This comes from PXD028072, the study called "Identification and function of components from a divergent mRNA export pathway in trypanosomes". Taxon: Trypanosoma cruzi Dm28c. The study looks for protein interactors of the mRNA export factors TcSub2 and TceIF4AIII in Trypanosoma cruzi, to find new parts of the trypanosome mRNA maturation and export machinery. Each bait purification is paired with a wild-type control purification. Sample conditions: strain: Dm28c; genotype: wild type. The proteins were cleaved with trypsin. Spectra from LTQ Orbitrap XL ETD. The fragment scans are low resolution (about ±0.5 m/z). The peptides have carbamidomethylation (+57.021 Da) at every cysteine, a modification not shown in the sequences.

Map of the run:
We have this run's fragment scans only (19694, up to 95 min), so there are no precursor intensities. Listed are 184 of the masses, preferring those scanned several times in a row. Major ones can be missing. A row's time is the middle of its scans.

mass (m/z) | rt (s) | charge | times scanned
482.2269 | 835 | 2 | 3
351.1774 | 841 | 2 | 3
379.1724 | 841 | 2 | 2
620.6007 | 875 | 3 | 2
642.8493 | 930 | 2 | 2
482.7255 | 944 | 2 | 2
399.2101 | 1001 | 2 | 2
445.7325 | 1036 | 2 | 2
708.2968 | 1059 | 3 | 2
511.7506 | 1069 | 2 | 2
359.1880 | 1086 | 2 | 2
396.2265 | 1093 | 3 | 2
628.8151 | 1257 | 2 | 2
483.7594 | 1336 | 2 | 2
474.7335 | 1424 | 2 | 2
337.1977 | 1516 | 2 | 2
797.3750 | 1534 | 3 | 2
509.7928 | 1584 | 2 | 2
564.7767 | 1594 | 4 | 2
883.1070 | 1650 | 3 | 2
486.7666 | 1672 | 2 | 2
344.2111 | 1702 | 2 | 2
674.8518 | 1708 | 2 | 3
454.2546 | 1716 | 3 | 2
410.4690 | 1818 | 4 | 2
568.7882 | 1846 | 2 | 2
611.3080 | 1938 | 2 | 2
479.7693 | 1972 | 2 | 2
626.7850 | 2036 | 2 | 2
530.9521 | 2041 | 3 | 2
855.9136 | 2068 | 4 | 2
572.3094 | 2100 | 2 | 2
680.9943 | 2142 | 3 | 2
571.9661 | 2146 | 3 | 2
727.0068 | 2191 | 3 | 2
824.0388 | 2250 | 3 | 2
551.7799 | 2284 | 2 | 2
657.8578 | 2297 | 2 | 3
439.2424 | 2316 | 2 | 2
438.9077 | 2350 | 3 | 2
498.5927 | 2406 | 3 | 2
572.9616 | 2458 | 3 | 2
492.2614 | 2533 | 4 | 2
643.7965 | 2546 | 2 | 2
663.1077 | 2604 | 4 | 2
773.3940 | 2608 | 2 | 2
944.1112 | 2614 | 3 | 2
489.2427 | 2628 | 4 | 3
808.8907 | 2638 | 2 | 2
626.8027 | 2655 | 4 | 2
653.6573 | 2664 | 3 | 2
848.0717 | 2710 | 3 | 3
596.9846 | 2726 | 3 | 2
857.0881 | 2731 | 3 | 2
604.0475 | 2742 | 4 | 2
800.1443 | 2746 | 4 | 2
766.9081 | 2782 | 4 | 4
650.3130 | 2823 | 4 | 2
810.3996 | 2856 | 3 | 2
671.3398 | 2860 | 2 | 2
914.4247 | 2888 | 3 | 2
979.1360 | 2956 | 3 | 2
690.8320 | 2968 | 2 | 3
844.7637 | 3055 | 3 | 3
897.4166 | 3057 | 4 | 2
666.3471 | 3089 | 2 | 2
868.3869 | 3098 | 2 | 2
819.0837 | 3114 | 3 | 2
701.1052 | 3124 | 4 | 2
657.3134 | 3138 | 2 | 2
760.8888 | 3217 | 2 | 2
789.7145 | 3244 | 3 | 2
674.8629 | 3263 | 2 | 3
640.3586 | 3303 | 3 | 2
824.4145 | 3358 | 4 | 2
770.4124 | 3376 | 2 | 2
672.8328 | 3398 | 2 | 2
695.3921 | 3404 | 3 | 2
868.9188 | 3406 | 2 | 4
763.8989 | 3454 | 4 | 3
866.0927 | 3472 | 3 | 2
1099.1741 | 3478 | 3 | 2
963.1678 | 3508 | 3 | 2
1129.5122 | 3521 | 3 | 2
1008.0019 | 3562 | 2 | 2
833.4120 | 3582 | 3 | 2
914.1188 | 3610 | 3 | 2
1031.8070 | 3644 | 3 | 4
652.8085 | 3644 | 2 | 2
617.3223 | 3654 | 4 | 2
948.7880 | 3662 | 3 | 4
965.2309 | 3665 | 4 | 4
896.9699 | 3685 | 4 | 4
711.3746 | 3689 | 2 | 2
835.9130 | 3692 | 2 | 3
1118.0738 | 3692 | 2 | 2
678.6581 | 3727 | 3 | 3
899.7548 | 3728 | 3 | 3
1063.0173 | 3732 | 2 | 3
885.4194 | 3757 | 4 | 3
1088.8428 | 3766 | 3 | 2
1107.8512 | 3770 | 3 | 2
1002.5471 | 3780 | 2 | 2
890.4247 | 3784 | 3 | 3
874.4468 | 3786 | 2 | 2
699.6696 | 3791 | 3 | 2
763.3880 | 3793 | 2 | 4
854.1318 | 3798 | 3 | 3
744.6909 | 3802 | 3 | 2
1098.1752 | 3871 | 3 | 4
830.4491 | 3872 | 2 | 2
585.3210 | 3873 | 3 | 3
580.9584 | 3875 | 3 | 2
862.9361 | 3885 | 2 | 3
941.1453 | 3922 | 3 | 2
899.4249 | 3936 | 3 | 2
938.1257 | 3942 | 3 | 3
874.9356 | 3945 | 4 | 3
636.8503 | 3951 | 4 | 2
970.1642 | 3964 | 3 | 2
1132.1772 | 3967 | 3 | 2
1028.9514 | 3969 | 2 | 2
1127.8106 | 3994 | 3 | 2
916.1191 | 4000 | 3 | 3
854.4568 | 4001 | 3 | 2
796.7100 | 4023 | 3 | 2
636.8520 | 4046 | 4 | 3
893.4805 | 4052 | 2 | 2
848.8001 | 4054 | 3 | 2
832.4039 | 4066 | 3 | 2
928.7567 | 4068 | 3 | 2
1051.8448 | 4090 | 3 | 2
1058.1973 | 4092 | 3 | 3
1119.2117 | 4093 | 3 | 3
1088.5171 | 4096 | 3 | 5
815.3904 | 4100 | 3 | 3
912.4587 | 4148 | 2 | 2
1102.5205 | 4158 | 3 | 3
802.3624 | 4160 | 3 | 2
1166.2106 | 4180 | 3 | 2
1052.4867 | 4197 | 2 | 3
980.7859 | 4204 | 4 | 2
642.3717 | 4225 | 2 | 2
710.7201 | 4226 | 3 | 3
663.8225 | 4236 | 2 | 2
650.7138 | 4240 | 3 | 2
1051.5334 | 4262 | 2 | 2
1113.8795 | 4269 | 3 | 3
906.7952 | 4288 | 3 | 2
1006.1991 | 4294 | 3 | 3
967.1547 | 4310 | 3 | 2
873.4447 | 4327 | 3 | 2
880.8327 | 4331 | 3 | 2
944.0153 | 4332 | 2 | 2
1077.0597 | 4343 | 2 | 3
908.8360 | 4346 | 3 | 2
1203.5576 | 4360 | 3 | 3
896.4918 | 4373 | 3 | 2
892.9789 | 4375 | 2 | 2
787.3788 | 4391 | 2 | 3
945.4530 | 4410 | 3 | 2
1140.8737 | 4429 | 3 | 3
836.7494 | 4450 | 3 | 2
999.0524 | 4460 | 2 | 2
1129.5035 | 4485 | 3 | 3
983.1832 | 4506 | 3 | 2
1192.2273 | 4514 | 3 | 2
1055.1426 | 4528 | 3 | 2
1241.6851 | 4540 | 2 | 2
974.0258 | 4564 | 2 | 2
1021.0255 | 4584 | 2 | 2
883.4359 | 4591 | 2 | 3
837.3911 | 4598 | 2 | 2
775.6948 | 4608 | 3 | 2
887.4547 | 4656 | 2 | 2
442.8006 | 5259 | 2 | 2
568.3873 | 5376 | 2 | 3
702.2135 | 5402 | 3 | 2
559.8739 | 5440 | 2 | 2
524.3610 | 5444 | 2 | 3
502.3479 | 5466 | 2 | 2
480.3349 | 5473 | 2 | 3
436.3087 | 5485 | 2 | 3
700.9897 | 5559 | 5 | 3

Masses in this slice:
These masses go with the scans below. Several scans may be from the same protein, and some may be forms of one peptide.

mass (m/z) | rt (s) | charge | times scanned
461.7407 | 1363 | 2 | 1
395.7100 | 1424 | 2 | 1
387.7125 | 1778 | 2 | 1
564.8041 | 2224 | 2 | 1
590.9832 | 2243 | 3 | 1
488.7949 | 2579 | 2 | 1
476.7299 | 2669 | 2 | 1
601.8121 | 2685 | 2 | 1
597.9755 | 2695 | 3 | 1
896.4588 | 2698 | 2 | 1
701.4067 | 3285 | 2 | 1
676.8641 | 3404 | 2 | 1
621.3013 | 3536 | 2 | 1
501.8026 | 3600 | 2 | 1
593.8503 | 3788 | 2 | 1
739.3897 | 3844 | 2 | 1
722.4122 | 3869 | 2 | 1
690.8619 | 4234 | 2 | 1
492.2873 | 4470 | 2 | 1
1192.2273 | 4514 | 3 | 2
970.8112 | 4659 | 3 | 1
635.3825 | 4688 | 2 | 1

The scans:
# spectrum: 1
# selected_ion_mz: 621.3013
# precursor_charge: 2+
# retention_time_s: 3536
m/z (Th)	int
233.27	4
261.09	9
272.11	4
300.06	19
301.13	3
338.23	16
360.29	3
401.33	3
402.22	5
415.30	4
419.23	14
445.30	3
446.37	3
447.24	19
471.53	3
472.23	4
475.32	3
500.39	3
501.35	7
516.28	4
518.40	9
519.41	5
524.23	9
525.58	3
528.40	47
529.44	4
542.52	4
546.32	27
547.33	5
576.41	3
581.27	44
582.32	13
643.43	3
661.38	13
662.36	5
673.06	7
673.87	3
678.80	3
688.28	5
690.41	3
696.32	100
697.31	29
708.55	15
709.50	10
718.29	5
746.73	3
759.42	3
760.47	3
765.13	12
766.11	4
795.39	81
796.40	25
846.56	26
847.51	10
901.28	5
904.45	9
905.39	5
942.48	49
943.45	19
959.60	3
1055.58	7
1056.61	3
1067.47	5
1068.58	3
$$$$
Proposed sequence: GELFVDGWYR (firm)
Peak assignments: y2 (338.23), y3 (524.23), y4 (581.27), y5 (696.32), y6 (795.39), y7 (942.48), y8 (1055.58), y8 2+ (528.40), b3 (300.06), b4 (447.24), b5 (546.32), b6 (661.38), b7 (718.29), b8 (904.45), b9 (1067.47), a3 (272.11), a4 (419.23), a7 (690.41), b5 13C (547.33), y4 13C (582.32), b6 13C (662.36), y5 13C (697.31), y6 13C (796.40), b8 13C (905.39), y7 13C (943.45), y8 13C (1056.61), b9 13C (1068.58)

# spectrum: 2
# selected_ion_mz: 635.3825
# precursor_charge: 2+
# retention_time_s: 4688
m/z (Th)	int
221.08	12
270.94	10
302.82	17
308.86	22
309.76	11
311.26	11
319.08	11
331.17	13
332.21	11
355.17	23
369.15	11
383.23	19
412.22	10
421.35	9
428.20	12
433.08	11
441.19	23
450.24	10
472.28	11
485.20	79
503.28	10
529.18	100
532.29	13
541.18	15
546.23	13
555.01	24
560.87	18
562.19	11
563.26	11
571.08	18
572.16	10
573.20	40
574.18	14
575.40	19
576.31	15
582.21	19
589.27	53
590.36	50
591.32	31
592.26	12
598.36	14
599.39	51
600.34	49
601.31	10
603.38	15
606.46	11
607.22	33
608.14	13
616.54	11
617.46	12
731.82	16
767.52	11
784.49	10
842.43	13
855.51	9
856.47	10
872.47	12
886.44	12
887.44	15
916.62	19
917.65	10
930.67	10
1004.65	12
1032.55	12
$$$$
Proposed sequence: unassigned

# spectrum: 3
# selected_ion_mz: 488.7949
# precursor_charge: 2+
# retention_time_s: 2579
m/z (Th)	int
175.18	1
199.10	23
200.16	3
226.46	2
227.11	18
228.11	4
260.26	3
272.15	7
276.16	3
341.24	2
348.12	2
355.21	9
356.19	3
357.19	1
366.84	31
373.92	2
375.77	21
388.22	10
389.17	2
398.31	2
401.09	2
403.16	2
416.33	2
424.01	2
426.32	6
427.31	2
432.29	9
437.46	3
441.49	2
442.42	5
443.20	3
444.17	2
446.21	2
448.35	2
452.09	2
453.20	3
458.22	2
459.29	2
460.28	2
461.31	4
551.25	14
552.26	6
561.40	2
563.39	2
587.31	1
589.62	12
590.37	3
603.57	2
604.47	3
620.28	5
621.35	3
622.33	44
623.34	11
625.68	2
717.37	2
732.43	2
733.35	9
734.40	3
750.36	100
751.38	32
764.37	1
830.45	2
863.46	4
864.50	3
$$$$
Proposed sequence: LLQAYGALK (firm)
Peak assignments: y2 (260.26), y4 (388.22), y5 (551.25), y5 2+ (276.16), y6 (622.33), y7 (750.36), y7 2+ (375.77), y8 (863.46), y8 2+ (432.29), b2 (227.11), b3 (355.21), b4 (426.32), b7 (717.37), b8 (830.45), y7-NH3 (733.35), a2 (199.10), b3 13C (356.19), y4 13C (389.17), b4 13C (427.31), y5 13C (552.26), y6 13C (623.34), y7-NH3 13C (734.40), y7 13C (751.38)

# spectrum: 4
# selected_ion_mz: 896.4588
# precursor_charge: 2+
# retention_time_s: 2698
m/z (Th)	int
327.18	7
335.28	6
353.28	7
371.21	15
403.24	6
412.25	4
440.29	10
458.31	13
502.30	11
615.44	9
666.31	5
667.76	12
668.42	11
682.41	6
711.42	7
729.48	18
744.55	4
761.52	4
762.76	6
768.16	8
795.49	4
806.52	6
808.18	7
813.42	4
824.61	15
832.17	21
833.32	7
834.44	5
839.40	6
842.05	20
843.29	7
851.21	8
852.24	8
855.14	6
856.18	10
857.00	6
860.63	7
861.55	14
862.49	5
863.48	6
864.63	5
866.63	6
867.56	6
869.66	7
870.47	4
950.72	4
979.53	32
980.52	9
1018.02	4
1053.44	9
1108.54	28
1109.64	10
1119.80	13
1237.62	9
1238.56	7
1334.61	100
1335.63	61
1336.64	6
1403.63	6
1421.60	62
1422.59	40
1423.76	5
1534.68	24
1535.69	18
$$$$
Proposed sequence: EKISPEESYNLVVER (firm)
Peak assignments: y3 (403.24), y4 (502.30), y5 (615.44), y6 (729.48), y8 (979.53), y9 (1108.54), y10 (1237.62), y11 (1334.61), y11 2+ (667.76), y12 (1421.60), y13 (1534.68), y14 2+ (832.17), b3 (371.21), b4 (458.31), b7 (813.42), y12-H2O (1403.63), b3-H2O (353.28), b4-H2O (440.29), b6-H2O (666.31), b7-H2O (795.49), y8 13C (980.52), y9 13C (1109.64), y10 13C (1238.56), y11 13C (1335.63), y12 13C (1422.59), y13 13C (1535.69)

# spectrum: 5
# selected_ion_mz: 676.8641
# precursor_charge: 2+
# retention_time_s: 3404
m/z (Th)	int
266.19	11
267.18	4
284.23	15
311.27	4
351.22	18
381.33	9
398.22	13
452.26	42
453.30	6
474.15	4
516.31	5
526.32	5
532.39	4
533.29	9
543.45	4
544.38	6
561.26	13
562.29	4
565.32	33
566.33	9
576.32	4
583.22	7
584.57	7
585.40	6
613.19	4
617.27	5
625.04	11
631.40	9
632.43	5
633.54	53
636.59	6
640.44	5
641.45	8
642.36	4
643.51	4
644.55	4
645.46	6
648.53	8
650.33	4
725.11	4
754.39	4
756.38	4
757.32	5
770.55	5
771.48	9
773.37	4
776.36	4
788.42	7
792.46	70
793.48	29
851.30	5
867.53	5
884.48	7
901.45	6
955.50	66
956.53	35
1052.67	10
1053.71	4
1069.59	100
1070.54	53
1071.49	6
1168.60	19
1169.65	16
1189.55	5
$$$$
Proposed sequence: SPVNYNLLTGFK (firm)
Peak assignments: y3 (351.22), y4 (452.26), y5 (565.32), y7 (792.46), y8 (955.50), y9 (1069.59), y10 (1168.60), y11 2+ (633.54), b3 (284.23), b4 (398.22), b5 (561.26), b7 (788.42), b8 (901.45), b3-H2O (266.19), b5-NH3 (544.38), b7-NH3 (771.48), b8-NH3 (884.48), b11-NH3 (1189.55), a5 (533.29), y4 13C (453.30), b5 13C (562.29), y5 13C (566.33), y7 13C (793.48), y8 13C (956.53), y9 13C (1070.54), y10 13C (1169.65)

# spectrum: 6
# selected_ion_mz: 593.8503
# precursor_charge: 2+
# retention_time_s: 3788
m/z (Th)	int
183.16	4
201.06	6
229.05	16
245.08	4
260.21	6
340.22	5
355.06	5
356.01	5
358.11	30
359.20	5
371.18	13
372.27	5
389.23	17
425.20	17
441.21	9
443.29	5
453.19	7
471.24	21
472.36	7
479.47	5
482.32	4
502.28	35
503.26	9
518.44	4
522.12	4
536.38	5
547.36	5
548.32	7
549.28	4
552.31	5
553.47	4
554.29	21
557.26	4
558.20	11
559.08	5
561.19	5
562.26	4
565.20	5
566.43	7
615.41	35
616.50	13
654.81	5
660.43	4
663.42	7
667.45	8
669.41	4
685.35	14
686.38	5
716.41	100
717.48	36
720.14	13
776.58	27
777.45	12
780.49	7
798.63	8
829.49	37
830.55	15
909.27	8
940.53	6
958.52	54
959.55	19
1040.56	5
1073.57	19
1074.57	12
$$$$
Proposed sequence: IDELTLLELK (firm)
Peak assignments: y2 (260.21), y3 (389.23), y4 (502.28), y5 (615.41), y6 (716.41), y7 (829.49), y8 (958.52), y9 (1073.57), b2 (229.05), b3 (358.11), b4 (471.24), b6 (685.35), b9 (1040.56), y3-H2O (371.18), y8-H2O (940.53), b3-H2O (340.22), b4-H2O (453.19), b5-H2O (554.29), b6-H2O (667.45), b7-H2O (780.49), a2 (201.06), a4 (443.29), b3 13C (359.20), b4 13C (472.36), y4 13C (503.26), y5 13C (616.50), b6 13C (686.38), y6 13C (717.48), y7 13C (830.55), y8 13C (959.55), y9 13C (1074.57)

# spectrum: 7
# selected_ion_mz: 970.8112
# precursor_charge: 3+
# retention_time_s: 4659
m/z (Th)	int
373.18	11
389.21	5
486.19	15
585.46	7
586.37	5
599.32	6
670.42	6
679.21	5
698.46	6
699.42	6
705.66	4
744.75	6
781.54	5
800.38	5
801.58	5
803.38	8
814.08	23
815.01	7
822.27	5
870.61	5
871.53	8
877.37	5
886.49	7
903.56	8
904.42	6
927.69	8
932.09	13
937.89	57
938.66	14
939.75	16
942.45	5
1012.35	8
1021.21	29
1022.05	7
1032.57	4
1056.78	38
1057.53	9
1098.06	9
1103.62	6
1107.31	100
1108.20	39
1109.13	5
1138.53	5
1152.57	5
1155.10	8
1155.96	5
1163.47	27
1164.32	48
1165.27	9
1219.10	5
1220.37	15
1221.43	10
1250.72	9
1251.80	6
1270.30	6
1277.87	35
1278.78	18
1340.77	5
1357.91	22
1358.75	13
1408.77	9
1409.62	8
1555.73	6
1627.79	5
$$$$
Proposed sequence: VPCDLITADAIDAFGTFAEGVERDTVK (firm)
Peak assignments: y8 (903.56), y9 (1032.57), y10 (1103.62), y11 (1250.72), y13 (1408.77), y14 (1555.73), y16 2+ (871.53), y19 2+ (1021.21), y20 2+ (1056.78), y21 2+ (1107.31), y22 2+ (1163.47), y23 2+ (1220.37), y24 2+ (1277.87), y25 2+ (1357.91), y26 3+ (937.89), b5 (585.46), b6 (698.46), b8 (870.61), y8-NH3 (886.49), y21-H2O 2+ (1098.06), b7-H2O (781.54), y15 2+ or y23 3+ (814.08), y19-H2O 2+ or y19-NH3 2+ (1012.35), y8 13C (904.42), y11 13C (1251.80), y13 13C (1409.62)

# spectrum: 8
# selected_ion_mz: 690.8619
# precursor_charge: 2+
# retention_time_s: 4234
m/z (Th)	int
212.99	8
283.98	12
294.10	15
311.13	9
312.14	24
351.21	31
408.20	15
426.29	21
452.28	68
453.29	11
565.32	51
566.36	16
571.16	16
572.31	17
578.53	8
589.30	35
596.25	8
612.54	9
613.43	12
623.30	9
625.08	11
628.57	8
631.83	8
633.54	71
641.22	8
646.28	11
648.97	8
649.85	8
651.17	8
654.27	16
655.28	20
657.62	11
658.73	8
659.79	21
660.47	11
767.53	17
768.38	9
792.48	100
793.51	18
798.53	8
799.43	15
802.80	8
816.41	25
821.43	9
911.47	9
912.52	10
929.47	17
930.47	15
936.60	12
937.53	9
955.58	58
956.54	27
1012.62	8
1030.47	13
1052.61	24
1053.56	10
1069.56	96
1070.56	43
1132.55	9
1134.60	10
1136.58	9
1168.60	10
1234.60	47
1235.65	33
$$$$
Relative to scan 5, the neutral mass is about 28.00 Da heavier. The peaks in common include scan 5's y3, y4, y5, y7, y8, y9, y10 and y11 2+. Shifted by that mass: scan 5's b3 to 312.14, b4 to 426.29, b5 to 589.30, b7 to 816.41, b8 to 929.47.
Proposed sequence: (fo)-SPVNYNLLTGFK (fair) or S(fo)PVNYNLLTGFK (speculative)
Same sequence; the site is what is uncertain.
Peak assignments (top candidate): y3 (351.21), y4 (452.28), y5 (565.32), y7 (792.48), y8 (955.58), y9 (1069.56), y10 (1168.60), y11 2+ (633.54), b2 (212.99), b3 (312.14), b4 (426.29), b5 (589.30), b7 (816.41), b8 (929.47), b9 (1030.47), b11 (1234.60), y6-H2O (660.47), b4-H2O (408.20), b5-H2O (571.16), b5-NH3 (572.31), b7-H2O (798.53), b7-NH3 (799.43), b8-H2O (911.47), b8-NH3 (912.52), y2 or b3-H2O (294.10), y4 13C (453.29), y5 13C (566.36), y7 13C (793.51), y8 13C (956.54), y9 13C (1070.56), b11 13C (1235.65)

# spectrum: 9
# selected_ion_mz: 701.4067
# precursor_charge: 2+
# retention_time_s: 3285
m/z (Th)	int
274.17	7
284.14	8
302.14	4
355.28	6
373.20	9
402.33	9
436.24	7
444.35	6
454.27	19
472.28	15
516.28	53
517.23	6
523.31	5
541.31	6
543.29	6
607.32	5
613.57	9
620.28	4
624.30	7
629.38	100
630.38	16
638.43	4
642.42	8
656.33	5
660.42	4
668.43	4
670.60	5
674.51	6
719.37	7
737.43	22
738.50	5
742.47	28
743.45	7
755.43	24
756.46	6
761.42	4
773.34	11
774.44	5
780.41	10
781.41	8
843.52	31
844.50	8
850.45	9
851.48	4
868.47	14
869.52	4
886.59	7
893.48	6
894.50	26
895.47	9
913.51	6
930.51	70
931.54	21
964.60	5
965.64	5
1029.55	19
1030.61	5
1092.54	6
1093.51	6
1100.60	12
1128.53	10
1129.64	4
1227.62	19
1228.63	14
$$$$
Proposed sequence: TSIAVSTIINQVR (firm)
Peak assignments: y3 (402.33), y4 (516.28), y5 (629.38), y6 (742.47), y7 (843.52), y8 (930.51), y9 (1029.55), y10 (1100.60), y11 2+ (607.32), b3 (302.14), b4 (373.20), b5 (472.28), b7 (660.42), b8 (773.34), b9 (886.59), b11 (1128.53), b12 (1227.62), y8-NH3 (913.51), b3-H2O (284.14), b4-H2O (355.28), b5-H2O (454.27), b6-H2O (541.31), b7-H2O (642.42), b8-H2O (755.43), b9-H2O (868.47), a5 (444.35), y4 13C (517.23), y5 13C (630.38), y6 13C (743.45), b8-H2O 13C (756.46), b8 13C (774.44), y7 13C (844.50), b9-H2O 13C (869.52), y8 13C (931.54), y9 13C (1030.61), b11 13C (1129.64), b12 13C (1228.63)

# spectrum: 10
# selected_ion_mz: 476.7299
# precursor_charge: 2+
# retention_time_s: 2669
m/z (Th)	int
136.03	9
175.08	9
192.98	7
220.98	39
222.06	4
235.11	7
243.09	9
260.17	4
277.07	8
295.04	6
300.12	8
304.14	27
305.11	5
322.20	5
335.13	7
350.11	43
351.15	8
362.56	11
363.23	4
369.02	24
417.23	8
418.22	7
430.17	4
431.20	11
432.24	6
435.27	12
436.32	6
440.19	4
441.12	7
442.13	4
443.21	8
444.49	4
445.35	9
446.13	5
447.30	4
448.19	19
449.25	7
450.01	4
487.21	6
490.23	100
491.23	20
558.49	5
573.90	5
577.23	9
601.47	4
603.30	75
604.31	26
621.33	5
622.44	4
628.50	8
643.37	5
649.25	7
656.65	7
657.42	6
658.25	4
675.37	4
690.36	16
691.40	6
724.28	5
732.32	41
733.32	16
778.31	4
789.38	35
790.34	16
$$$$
Proposed sequence: YGELWER (firm)
Peak assignments: y1 (175.08), y2 (304.14), y3 (490.23), y4 (603.30), y5 (732.32), y6 (789.38), b2 (220.98), b3 (350.11), b5 (649.25), b6 (778.31), a2 (192.98), a3 (322.20), a5 (621.33), b3 13C (351.15), y3 13C (491.23), y4 13C (604.31), y5 13C (733.32), y6 13C (790.34)

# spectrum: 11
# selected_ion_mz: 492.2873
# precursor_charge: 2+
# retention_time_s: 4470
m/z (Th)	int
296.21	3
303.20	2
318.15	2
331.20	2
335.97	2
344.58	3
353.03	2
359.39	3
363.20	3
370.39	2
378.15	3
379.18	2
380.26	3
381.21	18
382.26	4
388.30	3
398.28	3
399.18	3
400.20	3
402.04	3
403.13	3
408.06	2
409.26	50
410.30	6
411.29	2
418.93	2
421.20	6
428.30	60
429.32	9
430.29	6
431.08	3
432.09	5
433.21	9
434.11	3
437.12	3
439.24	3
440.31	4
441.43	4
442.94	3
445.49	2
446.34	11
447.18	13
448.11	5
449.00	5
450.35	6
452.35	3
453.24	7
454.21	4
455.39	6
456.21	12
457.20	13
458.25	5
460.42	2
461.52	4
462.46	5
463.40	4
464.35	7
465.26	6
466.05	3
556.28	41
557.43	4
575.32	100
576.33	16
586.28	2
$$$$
Proposed sequence: unknown

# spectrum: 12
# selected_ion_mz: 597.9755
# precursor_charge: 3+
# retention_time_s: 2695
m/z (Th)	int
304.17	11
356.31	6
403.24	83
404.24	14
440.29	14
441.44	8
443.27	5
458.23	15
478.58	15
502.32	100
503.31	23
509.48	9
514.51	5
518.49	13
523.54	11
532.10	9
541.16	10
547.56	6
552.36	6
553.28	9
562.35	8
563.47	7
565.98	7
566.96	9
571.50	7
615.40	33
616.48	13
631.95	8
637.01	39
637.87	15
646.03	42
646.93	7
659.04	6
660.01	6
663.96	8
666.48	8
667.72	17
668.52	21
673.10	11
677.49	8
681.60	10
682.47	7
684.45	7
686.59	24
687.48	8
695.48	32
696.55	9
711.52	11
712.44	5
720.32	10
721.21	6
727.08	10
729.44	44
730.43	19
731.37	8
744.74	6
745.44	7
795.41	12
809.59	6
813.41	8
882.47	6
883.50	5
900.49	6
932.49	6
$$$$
Same neutral mass as scan 4, at another charge and at about the same time. Recurring here: scan 4's b4, b7, y3, y4, y5, y6 and y11 2+.
Proposed sequence: EKISPEESYNLVVER (firm)
Peak assignments: y2 (304.17), y3 (403.24), y4 (502.32), y5 (615.40), y6 (729.44), y11 2+ (667.72), y12 2+ (711.52), b4 (458.23), b6 (684.45), b7 (813.41), b8 (900.49), b11 2+ (646.03), b12 2+ (695.48), b14 2+ (809.59), b4-H2O (440.29), b7-H2O (795.41), b8-H2O (882.47), b11-H2O 2+ (637.01), b12-H2O 2+ (686.59), y3 13C (404.24), y4 13C (503.31), y5 13C (616.48), y6 13C (730.43)

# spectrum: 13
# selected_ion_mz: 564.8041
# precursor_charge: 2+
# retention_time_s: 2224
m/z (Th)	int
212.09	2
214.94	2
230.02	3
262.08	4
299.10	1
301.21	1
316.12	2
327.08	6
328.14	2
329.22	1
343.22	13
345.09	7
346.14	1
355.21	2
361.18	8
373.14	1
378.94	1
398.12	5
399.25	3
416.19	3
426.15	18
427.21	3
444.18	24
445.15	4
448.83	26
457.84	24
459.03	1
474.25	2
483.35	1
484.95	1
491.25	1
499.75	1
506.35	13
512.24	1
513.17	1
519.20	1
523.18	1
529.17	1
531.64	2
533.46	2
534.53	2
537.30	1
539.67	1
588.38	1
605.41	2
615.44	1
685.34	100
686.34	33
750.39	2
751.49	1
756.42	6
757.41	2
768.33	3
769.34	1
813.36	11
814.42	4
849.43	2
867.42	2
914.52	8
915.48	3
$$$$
Proposed sequence: VDTGAPNIVSR (firm)
Peak assignments: y2 (262.08), y3 (361.18), y6 (685.34), y7 (756.42), y8 (813.36), y9 (914.52), y9 2+ (457.84), b2 (214.94), b3 (316.12), b5 (444.18), b8 (768.33), b9 (867.42), y9-H2O 2+ (448.83), y10-H2O 2+ (506.35), b4-H2O (355.21), b5-H2O (426.15), b8-H2O (750.39), a4 (345.09), a5 (416.19), y6 2+ or y3-H2O (343.22), b5-H2O 13C (427.21), b5 13C (445.15), y6 13C (686.34), b8-H2O 13C (751.49), y7 13C (757.41), b8 13C (769.34), y8 13C (814.42), y9 13C (915.48)

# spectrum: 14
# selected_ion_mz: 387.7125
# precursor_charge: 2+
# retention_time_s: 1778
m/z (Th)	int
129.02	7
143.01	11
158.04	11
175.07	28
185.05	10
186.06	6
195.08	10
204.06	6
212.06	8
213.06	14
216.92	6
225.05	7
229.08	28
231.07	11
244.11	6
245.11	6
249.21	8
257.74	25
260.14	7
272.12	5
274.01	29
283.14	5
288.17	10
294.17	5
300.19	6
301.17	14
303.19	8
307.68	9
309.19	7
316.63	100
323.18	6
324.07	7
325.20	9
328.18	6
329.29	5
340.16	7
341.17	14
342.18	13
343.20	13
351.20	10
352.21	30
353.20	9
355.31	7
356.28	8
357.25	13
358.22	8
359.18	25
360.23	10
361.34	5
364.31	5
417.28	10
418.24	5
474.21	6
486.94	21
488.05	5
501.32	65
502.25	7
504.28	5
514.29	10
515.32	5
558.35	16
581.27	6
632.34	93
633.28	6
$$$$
Proposed sequence: AAMLSPGK (firm)
Peak assignments: y2 (204.06), y3 (301.17), y5 (501.32), y6 (632.34), y6 2+ (316.63), y7 2+ (352.21), b2 (143.01), b3 (274.01), b5 (474.21), y3-H2O (283.14), a4 (359.18), y5 13C (502.25), y6 13C (633.28)

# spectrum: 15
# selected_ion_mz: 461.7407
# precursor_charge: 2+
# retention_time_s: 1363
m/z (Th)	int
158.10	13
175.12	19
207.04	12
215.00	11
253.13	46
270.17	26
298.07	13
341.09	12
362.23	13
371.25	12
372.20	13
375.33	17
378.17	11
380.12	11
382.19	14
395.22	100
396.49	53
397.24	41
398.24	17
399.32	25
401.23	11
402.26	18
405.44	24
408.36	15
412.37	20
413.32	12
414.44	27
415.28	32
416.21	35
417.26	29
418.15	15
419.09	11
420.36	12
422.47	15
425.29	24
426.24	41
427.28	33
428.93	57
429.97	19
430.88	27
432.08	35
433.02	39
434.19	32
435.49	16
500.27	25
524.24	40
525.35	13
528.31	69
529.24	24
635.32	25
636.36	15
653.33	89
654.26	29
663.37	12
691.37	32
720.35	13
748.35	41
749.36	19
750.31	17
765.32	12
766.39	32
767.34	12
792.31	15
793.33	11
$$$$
Proposed sequence: LREEYGR (good)
Peak assignments: y1 (175.12), y3 (395.22), y4 (524.24), y5 (653.33), y6 2+ (405.44), b2 (270.17), b3 (399.32), b4 (528.31), b5 (691.37), b6 (748.35), y1-NH3 (158.10), y3-NH3 (378.17), y5-H2O (635.32), b3-NH3 (382.19), a3 (371.25), y4 13C (525.35), b4 13C (529.24), y5 13C (654.26), b6 13C (749.36)

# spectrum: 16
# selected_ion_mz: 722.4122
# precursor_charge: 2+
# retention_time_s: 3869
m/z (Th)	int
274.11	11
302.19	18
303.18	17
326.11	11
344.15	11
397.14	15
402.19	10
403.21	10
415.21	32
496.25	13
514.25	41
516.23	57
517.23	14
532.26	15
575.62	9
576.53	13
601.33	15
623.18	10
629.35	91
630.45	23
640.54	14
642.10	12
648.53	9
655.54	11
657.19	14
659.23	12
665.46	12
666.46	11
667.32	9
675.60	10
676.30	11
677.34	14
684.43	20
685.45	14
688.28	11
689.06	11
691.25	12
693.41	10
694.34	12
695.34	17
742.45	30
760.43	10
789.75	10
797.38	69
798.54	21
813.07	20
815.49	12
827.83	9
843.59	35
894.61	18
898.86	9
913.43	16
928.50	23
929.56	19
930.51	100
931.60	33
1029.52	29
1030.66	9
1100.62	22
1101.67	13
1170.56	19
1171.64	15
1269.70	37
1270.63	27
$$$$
Compared with scan 9, the neutral mass is about 42.01 Da heavier. Shared peaks include scan 9's y3, y4, y5, y6, y7, y8, y9 and y10. Shifted by that mass: scan 9's b3 to 344.15, b4 to 415.21, b5 to 514.25, b8 to 815.49, b9 to 928.50.
Proposed sequence: (ac)-TSIAVSTIINQVR (good)
Peak assignments: y2 (274.11), y3 (402.19), y4 (516.23), y5 (629.35), y6 (742.45), y7 (843.59), y8 (930.51), y9 (1029.52), y10 (1100.62), b3 (344.15), b4 (415.21), b5 (514.25), b6 (601.33), b8 (815.49), b9 (928.50), b11 (1170.56), b12 (1269.70), b3-H2O (326.11), b4-H2O (397.14), b5-H2O (496.25), b7-H2O (684.43), b8-H2O (797.38), y4 13C (517.23), y5 13C (630.45), b8-H2O 13C (798.54), y8 13C (931.60), y9 13C (1030.66), y10 13C (1101.67), b11 13C (1171.64), b12 13C (1270.63)

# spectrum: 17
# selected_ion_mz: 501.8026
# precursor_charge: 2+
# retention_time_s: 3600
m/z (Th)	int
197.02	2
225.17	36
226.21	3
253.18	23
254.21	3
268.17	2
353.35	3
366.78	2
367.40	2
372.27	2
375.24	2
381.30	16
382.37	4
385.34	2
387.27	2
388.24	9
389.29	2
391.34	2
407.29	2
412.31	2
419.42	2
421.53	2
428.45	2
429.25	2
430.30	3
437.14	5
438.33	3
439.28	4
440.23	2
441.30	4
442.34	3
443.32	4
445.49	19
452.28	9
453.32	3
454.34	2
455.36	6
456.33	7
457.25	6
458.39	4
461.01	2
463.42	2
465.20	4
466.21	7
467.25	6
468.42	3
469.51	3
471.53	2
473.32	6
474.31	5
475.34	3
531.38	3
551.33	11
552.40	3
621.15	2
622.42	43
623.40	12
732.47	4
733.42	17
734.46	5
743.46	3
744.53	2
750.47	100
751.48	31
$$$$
Relative to scan 3, this peptide measures about 26.02 Da heavier. Shared peaks include scan 3's y4, y5, y6 and y7. Shifted by that mass: scan 3's b2 to 253.18, b3 to 381.30, b4 to 452.28, b7 to 743.46.
Proposed sequence: (+26)-LLQAYGALK (fair)
Peak assignments: y4 (388.24), y5 (551.33), y6 (622.42), y7 (750.47), b2 (253.18), b3 (381.30), b4 (452.28), b7 (743.46), y7-NH3 (733.42), a2 (225.17), a3 (353.35), b3 13C (382.37), y4 13C (389.29), b4 13C (453.32), y5 13C (552.40), y6 13C (623.40), y7-NH3 13C (734.46), y7 13C (751.48)

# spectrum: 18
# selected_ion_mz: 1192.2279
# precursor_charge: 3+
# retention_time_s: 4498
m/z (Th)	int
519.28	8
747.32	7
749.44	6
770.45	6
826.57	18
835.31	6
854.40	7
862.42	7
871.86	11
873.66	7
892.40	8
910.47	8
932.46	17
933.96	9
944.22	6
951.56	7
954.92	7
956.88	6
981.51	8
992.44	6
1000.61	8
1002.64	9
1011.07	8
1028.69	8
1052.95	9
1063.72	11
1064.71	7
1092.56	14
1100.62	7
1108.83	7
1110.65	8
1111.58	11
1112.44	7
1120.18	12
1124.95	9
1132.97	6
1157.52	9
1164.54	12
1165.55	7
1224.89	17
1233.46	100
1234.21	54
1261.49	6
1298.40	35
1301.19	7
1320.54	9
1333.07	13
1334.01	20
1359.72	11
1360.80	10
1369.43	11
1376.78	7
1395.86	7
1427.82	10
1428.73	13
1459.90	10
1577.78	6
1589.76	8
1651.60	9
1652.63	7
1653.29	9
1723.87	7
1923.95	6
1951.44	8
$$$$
Proposed sequence: YTTVMAATAAEPAGLQYLAPYAGVTMGEYFM(ox)NR (good) or YTTVMAATAAEPAGLQYLAPYAGVTM(ox)GEYFMNR (speculative)
Same sequence; the site is what is uncertain.
Peak assignments (top candidate): y7 (932.46), y9 (1164.54), y11 (1320.54), y14 (1651.60), y14 2+ (826.57), y22 2+ (1233.46), y24 2+ (1333.07), b9 (910.47), b10 (981.51), b11 (1110.65), b19 (1923.95), b20 2+ (1011.07), y19-H2O 2+ (1111.58), y25-H2O 2+ (1359.72), b9-H2O (892.40), y8 or y18 2+ (1063.72), b21 2+ or b11-H2O (1092.56), y9 13C (1165.55), y14 13C (1652.63)

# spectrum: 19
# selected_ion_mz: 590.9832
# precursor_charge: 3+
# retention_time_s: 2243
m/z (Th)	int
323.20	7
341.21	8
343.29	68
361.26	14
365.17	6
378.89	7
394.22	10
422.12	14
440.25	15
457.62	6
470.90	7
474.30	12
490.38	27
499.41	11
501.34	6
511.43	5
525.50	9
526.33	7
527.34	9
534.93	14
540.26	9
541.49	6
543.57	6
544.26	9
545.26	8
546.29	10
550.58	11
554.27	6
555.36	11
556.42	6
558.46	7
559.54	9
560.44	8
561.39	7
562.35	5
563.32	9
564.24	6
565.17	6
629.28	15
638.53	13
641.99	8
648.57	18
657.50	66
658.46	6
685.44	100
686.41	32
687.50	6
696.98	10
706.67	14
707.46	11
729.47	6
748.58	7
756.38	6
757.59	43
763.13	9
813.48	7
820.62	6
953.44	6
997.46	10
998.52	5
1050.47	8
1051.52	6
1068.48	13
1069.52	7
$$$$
Against scan 13, the neutral mass is about 642.33 Da heavier. Recurring here: that scan's y3, y6, y7 and y8.
Proposed sequence: EQTVGKVDTGAPNIVSR (firm)
Peak assignments: y3 (361.26), y4 (474.30), y6 (685.44), y7 (756.38), y7 2+ (378.89), y8 (813.48), y12 2+ (629.28), y13 2+ (657.50), y15 2+ (757.59), b11 2+ (544.26), b3-H2O (341.21), b4-H2O (440.25), b10-H2O (997.46), b11-H2O (1068.48), b11-H2O 2+ (534.93), b14-H2O 2+ (696.98), y6 2+ or y3-H2O (343.29), b10-H2O 2+ or y15-H2O 3+ (499.41), y6 13C (686.41), b11-H2O 13C (1069.52)

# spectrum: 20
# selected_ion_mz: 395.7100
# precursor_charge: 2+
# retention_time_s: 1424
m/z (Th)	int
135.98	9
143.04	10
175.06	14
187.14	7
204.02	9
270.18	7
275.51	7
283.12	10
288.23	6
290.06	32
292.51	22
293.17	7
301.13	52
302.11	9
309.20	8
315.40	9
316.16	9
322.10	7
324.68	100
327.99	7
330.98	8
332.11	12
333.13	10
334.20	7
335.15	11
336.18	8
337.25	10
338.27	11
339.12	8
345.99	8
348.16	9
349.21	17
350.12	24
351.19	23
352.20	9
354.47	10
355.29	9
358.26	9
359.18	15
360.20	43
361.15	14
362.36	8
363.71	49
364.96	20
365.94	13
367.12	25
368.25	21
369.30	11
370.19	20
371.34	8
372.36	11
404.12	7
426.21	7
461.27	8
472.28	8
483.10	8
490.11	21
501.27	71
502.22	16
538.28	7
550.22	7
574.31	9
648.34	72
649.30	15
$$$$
Against scan 14, the neutral mass is about 16.00 Da heavier. Shared peaks include scan 14's b2, y2, y3 and y5. Moved by the same mass, divided by the ion's charge: scan 14's b3 to 290.06, b5 to 490.11, y6 to 648.34, y6 2+ to 324.68, y7 2+ to 360.20.
Proposed sequence: AAM(ox)LSPGK (firm)
Peak assignments: y2 (204.02), y3 (301.13), y5 (501.27), y6 (648.34), y6 2+ (324.68), y7 2+ (360.20), b2 (143.04), b3 (290.06), b5 (490.11), y2-NH3 (187.14), y3-H2O (283.12), y4-H2O (370.19), b5-H2O (472.28), y5 13C (502.22), y6 13C (649.30)

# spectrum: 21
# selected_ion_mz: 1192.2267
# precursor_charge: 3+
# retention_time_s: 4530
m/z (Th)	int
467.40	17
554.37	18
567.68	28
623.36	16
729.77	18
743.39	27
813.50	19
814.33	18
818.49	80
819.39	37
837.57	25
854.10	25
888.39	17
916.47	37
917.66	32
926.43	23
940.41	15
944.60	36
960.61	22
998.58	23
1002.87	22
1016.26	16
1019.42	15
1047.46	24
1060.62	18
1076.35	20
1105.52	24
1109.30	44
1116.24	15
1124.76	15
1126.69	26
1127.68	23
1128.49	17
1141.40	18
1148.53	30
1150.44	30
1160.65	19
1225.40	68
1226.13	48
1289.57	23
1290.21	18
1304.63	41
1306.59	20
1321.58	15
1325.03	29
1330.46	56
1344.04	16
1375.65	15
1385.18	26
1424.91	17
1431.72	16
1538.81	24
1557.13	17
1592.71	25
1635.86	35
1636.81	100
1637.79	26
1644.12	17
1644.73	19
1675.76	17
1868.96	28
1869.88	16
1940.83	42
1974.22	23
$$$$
Proposed sequence: YTTVM(ox)AATAAEPAGLQYLAPYAGVTMGEYFMNR (good)
Peak assignments: y7 (916.47), y8 (1047.46), y9 (1148.53), y11 (1304.63), y12 (1375.65), y13 (1538.81), y14 (1635.86), y14 2+ (818.49), y15 2+ (854.10), y20 2+ (1141.40), y22 2+ (1225.40), y23 2+ (1289.57), y24 2+ (1325.03), b9 (926.43), b11 (1126.69), b16 (1592.71), b18 (1868.96), b20 2+ (1019.42), b26 2+ (1330.46), b31 2+ (1644.12), b11 13C (1127.68), b18 13C (1869.88)

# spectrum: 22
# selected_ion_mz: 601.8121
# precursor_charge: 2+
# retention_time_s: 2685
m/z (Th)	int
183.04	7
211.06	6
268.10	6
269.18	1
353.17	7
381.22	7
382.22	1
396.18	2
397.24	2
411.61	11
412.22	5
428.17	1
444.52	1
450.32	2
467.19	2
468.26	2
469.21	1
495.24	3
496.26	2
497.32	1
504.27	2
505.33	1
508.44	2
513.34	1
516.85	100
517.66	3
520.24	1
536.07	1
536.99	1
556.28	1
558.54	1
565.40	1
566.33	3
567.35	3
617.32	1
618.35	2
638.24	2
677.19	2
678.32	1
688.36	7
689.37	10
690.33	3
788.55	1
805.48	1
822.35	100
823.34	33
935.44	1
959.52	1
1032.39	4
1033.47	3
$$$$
Proposed sequence: GLPIPSENGYR (good)
Peak assignments: y7 (822.35), y7 2+ (411.61), y8 2+ (468.26), y9 (1032.39), y9 2+ (516.85), b3 (268.10), b4 (381.22), a4 (353.17), b4 13C (382.22), y7 13C (823.34), y9 13C (1033.47)

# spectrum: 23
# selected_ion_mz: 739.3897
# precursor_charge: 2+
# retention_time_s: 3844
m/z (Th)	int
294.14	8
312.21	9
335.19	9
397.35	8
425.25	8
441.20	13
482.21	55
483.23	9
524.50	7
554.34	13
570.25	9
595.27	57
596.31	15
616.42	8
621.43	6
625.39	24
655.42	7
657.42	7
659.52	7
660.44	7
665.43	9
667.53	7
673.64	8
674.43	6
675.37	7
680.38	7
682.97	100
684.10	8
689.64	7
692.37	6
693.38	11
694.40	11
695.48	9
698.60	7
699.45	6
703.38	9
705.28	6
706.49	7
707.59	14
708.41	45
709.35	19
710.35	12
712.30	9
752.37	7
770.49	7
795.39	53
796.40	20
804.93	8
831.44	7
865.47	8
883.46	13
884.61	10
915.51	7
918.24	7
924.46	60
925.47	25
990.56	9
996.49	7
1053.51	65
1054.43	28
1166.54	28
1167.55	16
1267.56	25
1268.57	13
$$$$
Proposed sequence: LPTLEESLLFCR (firm)
Peak assignments: y2 (335.19), y3 (482.21), y4 (595.27), y5 (708.41), y6 (795.39), y7 (924.46), y8 (1053.51), y9 (1166.54), y10 (1267.56), y11 2+ (682.97), b3 (312.21), b4 (425.25), b5 (554.34), b7 (770.49), b8 (883.46), b9 (996.49), b3-H2O (294.14), b6-H2O (665.43), b7-H2O (752.37), b8-H2O (865.47), a4 (397.35), a6 (655.42), y3 13C (483.23), y4 13C (596.31), y5 13C (709.35), y6 13C (796.40), y7 13C (925.47), y8 13C (1054.43), y9 13C (1167.55), y10 13C (1268.57)

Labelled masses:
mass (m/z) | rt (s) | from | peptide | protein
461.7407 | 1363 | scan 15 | LREEYGR | Delta(24(24(1)))-sterol reductase (A0A2V2UU05)
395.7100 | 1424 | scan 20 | AAM(ox)LSPGK | ATPase alpha subunit (V5AVB0)
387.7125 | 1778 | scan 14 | AAMLSPGK | ATPase alpha subunit (V5AVB0)
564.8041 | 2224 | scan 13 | VDTGAPNIVSR | ATPase alpha subunit (V5AVB0)
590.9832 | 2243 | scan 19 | EQTVGKVDTGAPNIVSR | ATPase alpha subunit (V5AVB0)
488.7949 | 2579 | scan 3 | LLQAYGALK | ATPase alpha subunit (V5AVB0)
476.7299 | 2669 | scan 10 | YGELWER | Delta(24(24(1)))-sterol reductase (A0A2V2UU05)
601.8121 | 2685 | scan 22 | GLPIPSENGYR | Delta(24(24(1)))-sterol reductase (A0A2V2UU05)
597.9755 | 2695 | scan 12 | EKISPEESYNLVVER | Delta(24(24(1)))-sterol reductase (A0A2V2UU05)
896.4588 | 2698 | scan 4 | EKISPEESYNLVVER | Delta(24(24(1)))-sterol reductase (A0A2V2UU05)
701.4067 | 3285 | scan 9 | TSIAVSTIINQVR | ATPase alpha subunit (V5AVB0)
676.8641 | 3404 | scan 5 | SPVNYNLLTGFK | ATPase alpha subunit (V5AVB0)
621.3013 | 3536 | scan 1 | GELFVDGWYR | Delta(24(24(1)))-sterol reductase (A0A2V2UU05)
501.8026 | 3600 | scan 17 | (+26)-LLQAYGALK (uncertain) | ATPase alpha subunit (V5AVB0), if the peptide is right
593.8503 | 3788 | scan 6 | IDELTLLELK | GP-PDE domain-containing protein (V5B577)
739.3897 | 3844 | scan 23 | LPTLEESLLFCR | GP-PDE domain-containing protein (V5B577)
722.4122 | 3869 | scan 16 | (ac)-TSIAVSTIINQVR | ATPase alpha subunit (V5AVB0)
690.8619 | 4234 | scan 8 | (fo)-SPVNYNLLTGFK (site uncertain) | ATPase alpha subunit (V5AVB0)
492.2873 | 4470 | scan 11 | not assigned | -
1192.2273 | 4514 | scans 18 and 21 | YTTVM(ox)AATAAEPAGLQYLAPYAGVTMGEYFMNR | ATPase alpha subunit (V5AVB0)
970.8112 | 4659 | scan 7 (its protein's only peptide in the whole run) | VPCDLITADAIDAFGTFAEGVERDTVK | ERGIC and golgi family 3 (V5AS26) (rests on one peptide)
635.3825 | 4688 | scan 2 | not assigned | -

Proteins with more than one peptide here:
- Scans 1, 4, 10, 12, 15 and 22: 5 peptides of Delta(24(24(1)))-sterol reductase (C4B63_84g25, A0A2V2UU05). These scans cover residues 26-40, 142-152, 184-190, 405-414 and 468-474 of its 488 residues.
- Scans 3, 5, 8, 9, 13, 14, 16, 18, 19, 20 and 21: 7 peptides of ATPase alpha subunit (TCDM_07023, V5AVB0). These scans cover residues 157-185, 210-222, 253-294 and 343-350 of its 581 residues. Scan 17 may belong here too.
- Scans 6 and 23: 2 peptides of GP-PDE domain-containing protein (TCDM_09533, V5B577). These scans cover residues 112-121 and 135-146 of its 346 residues.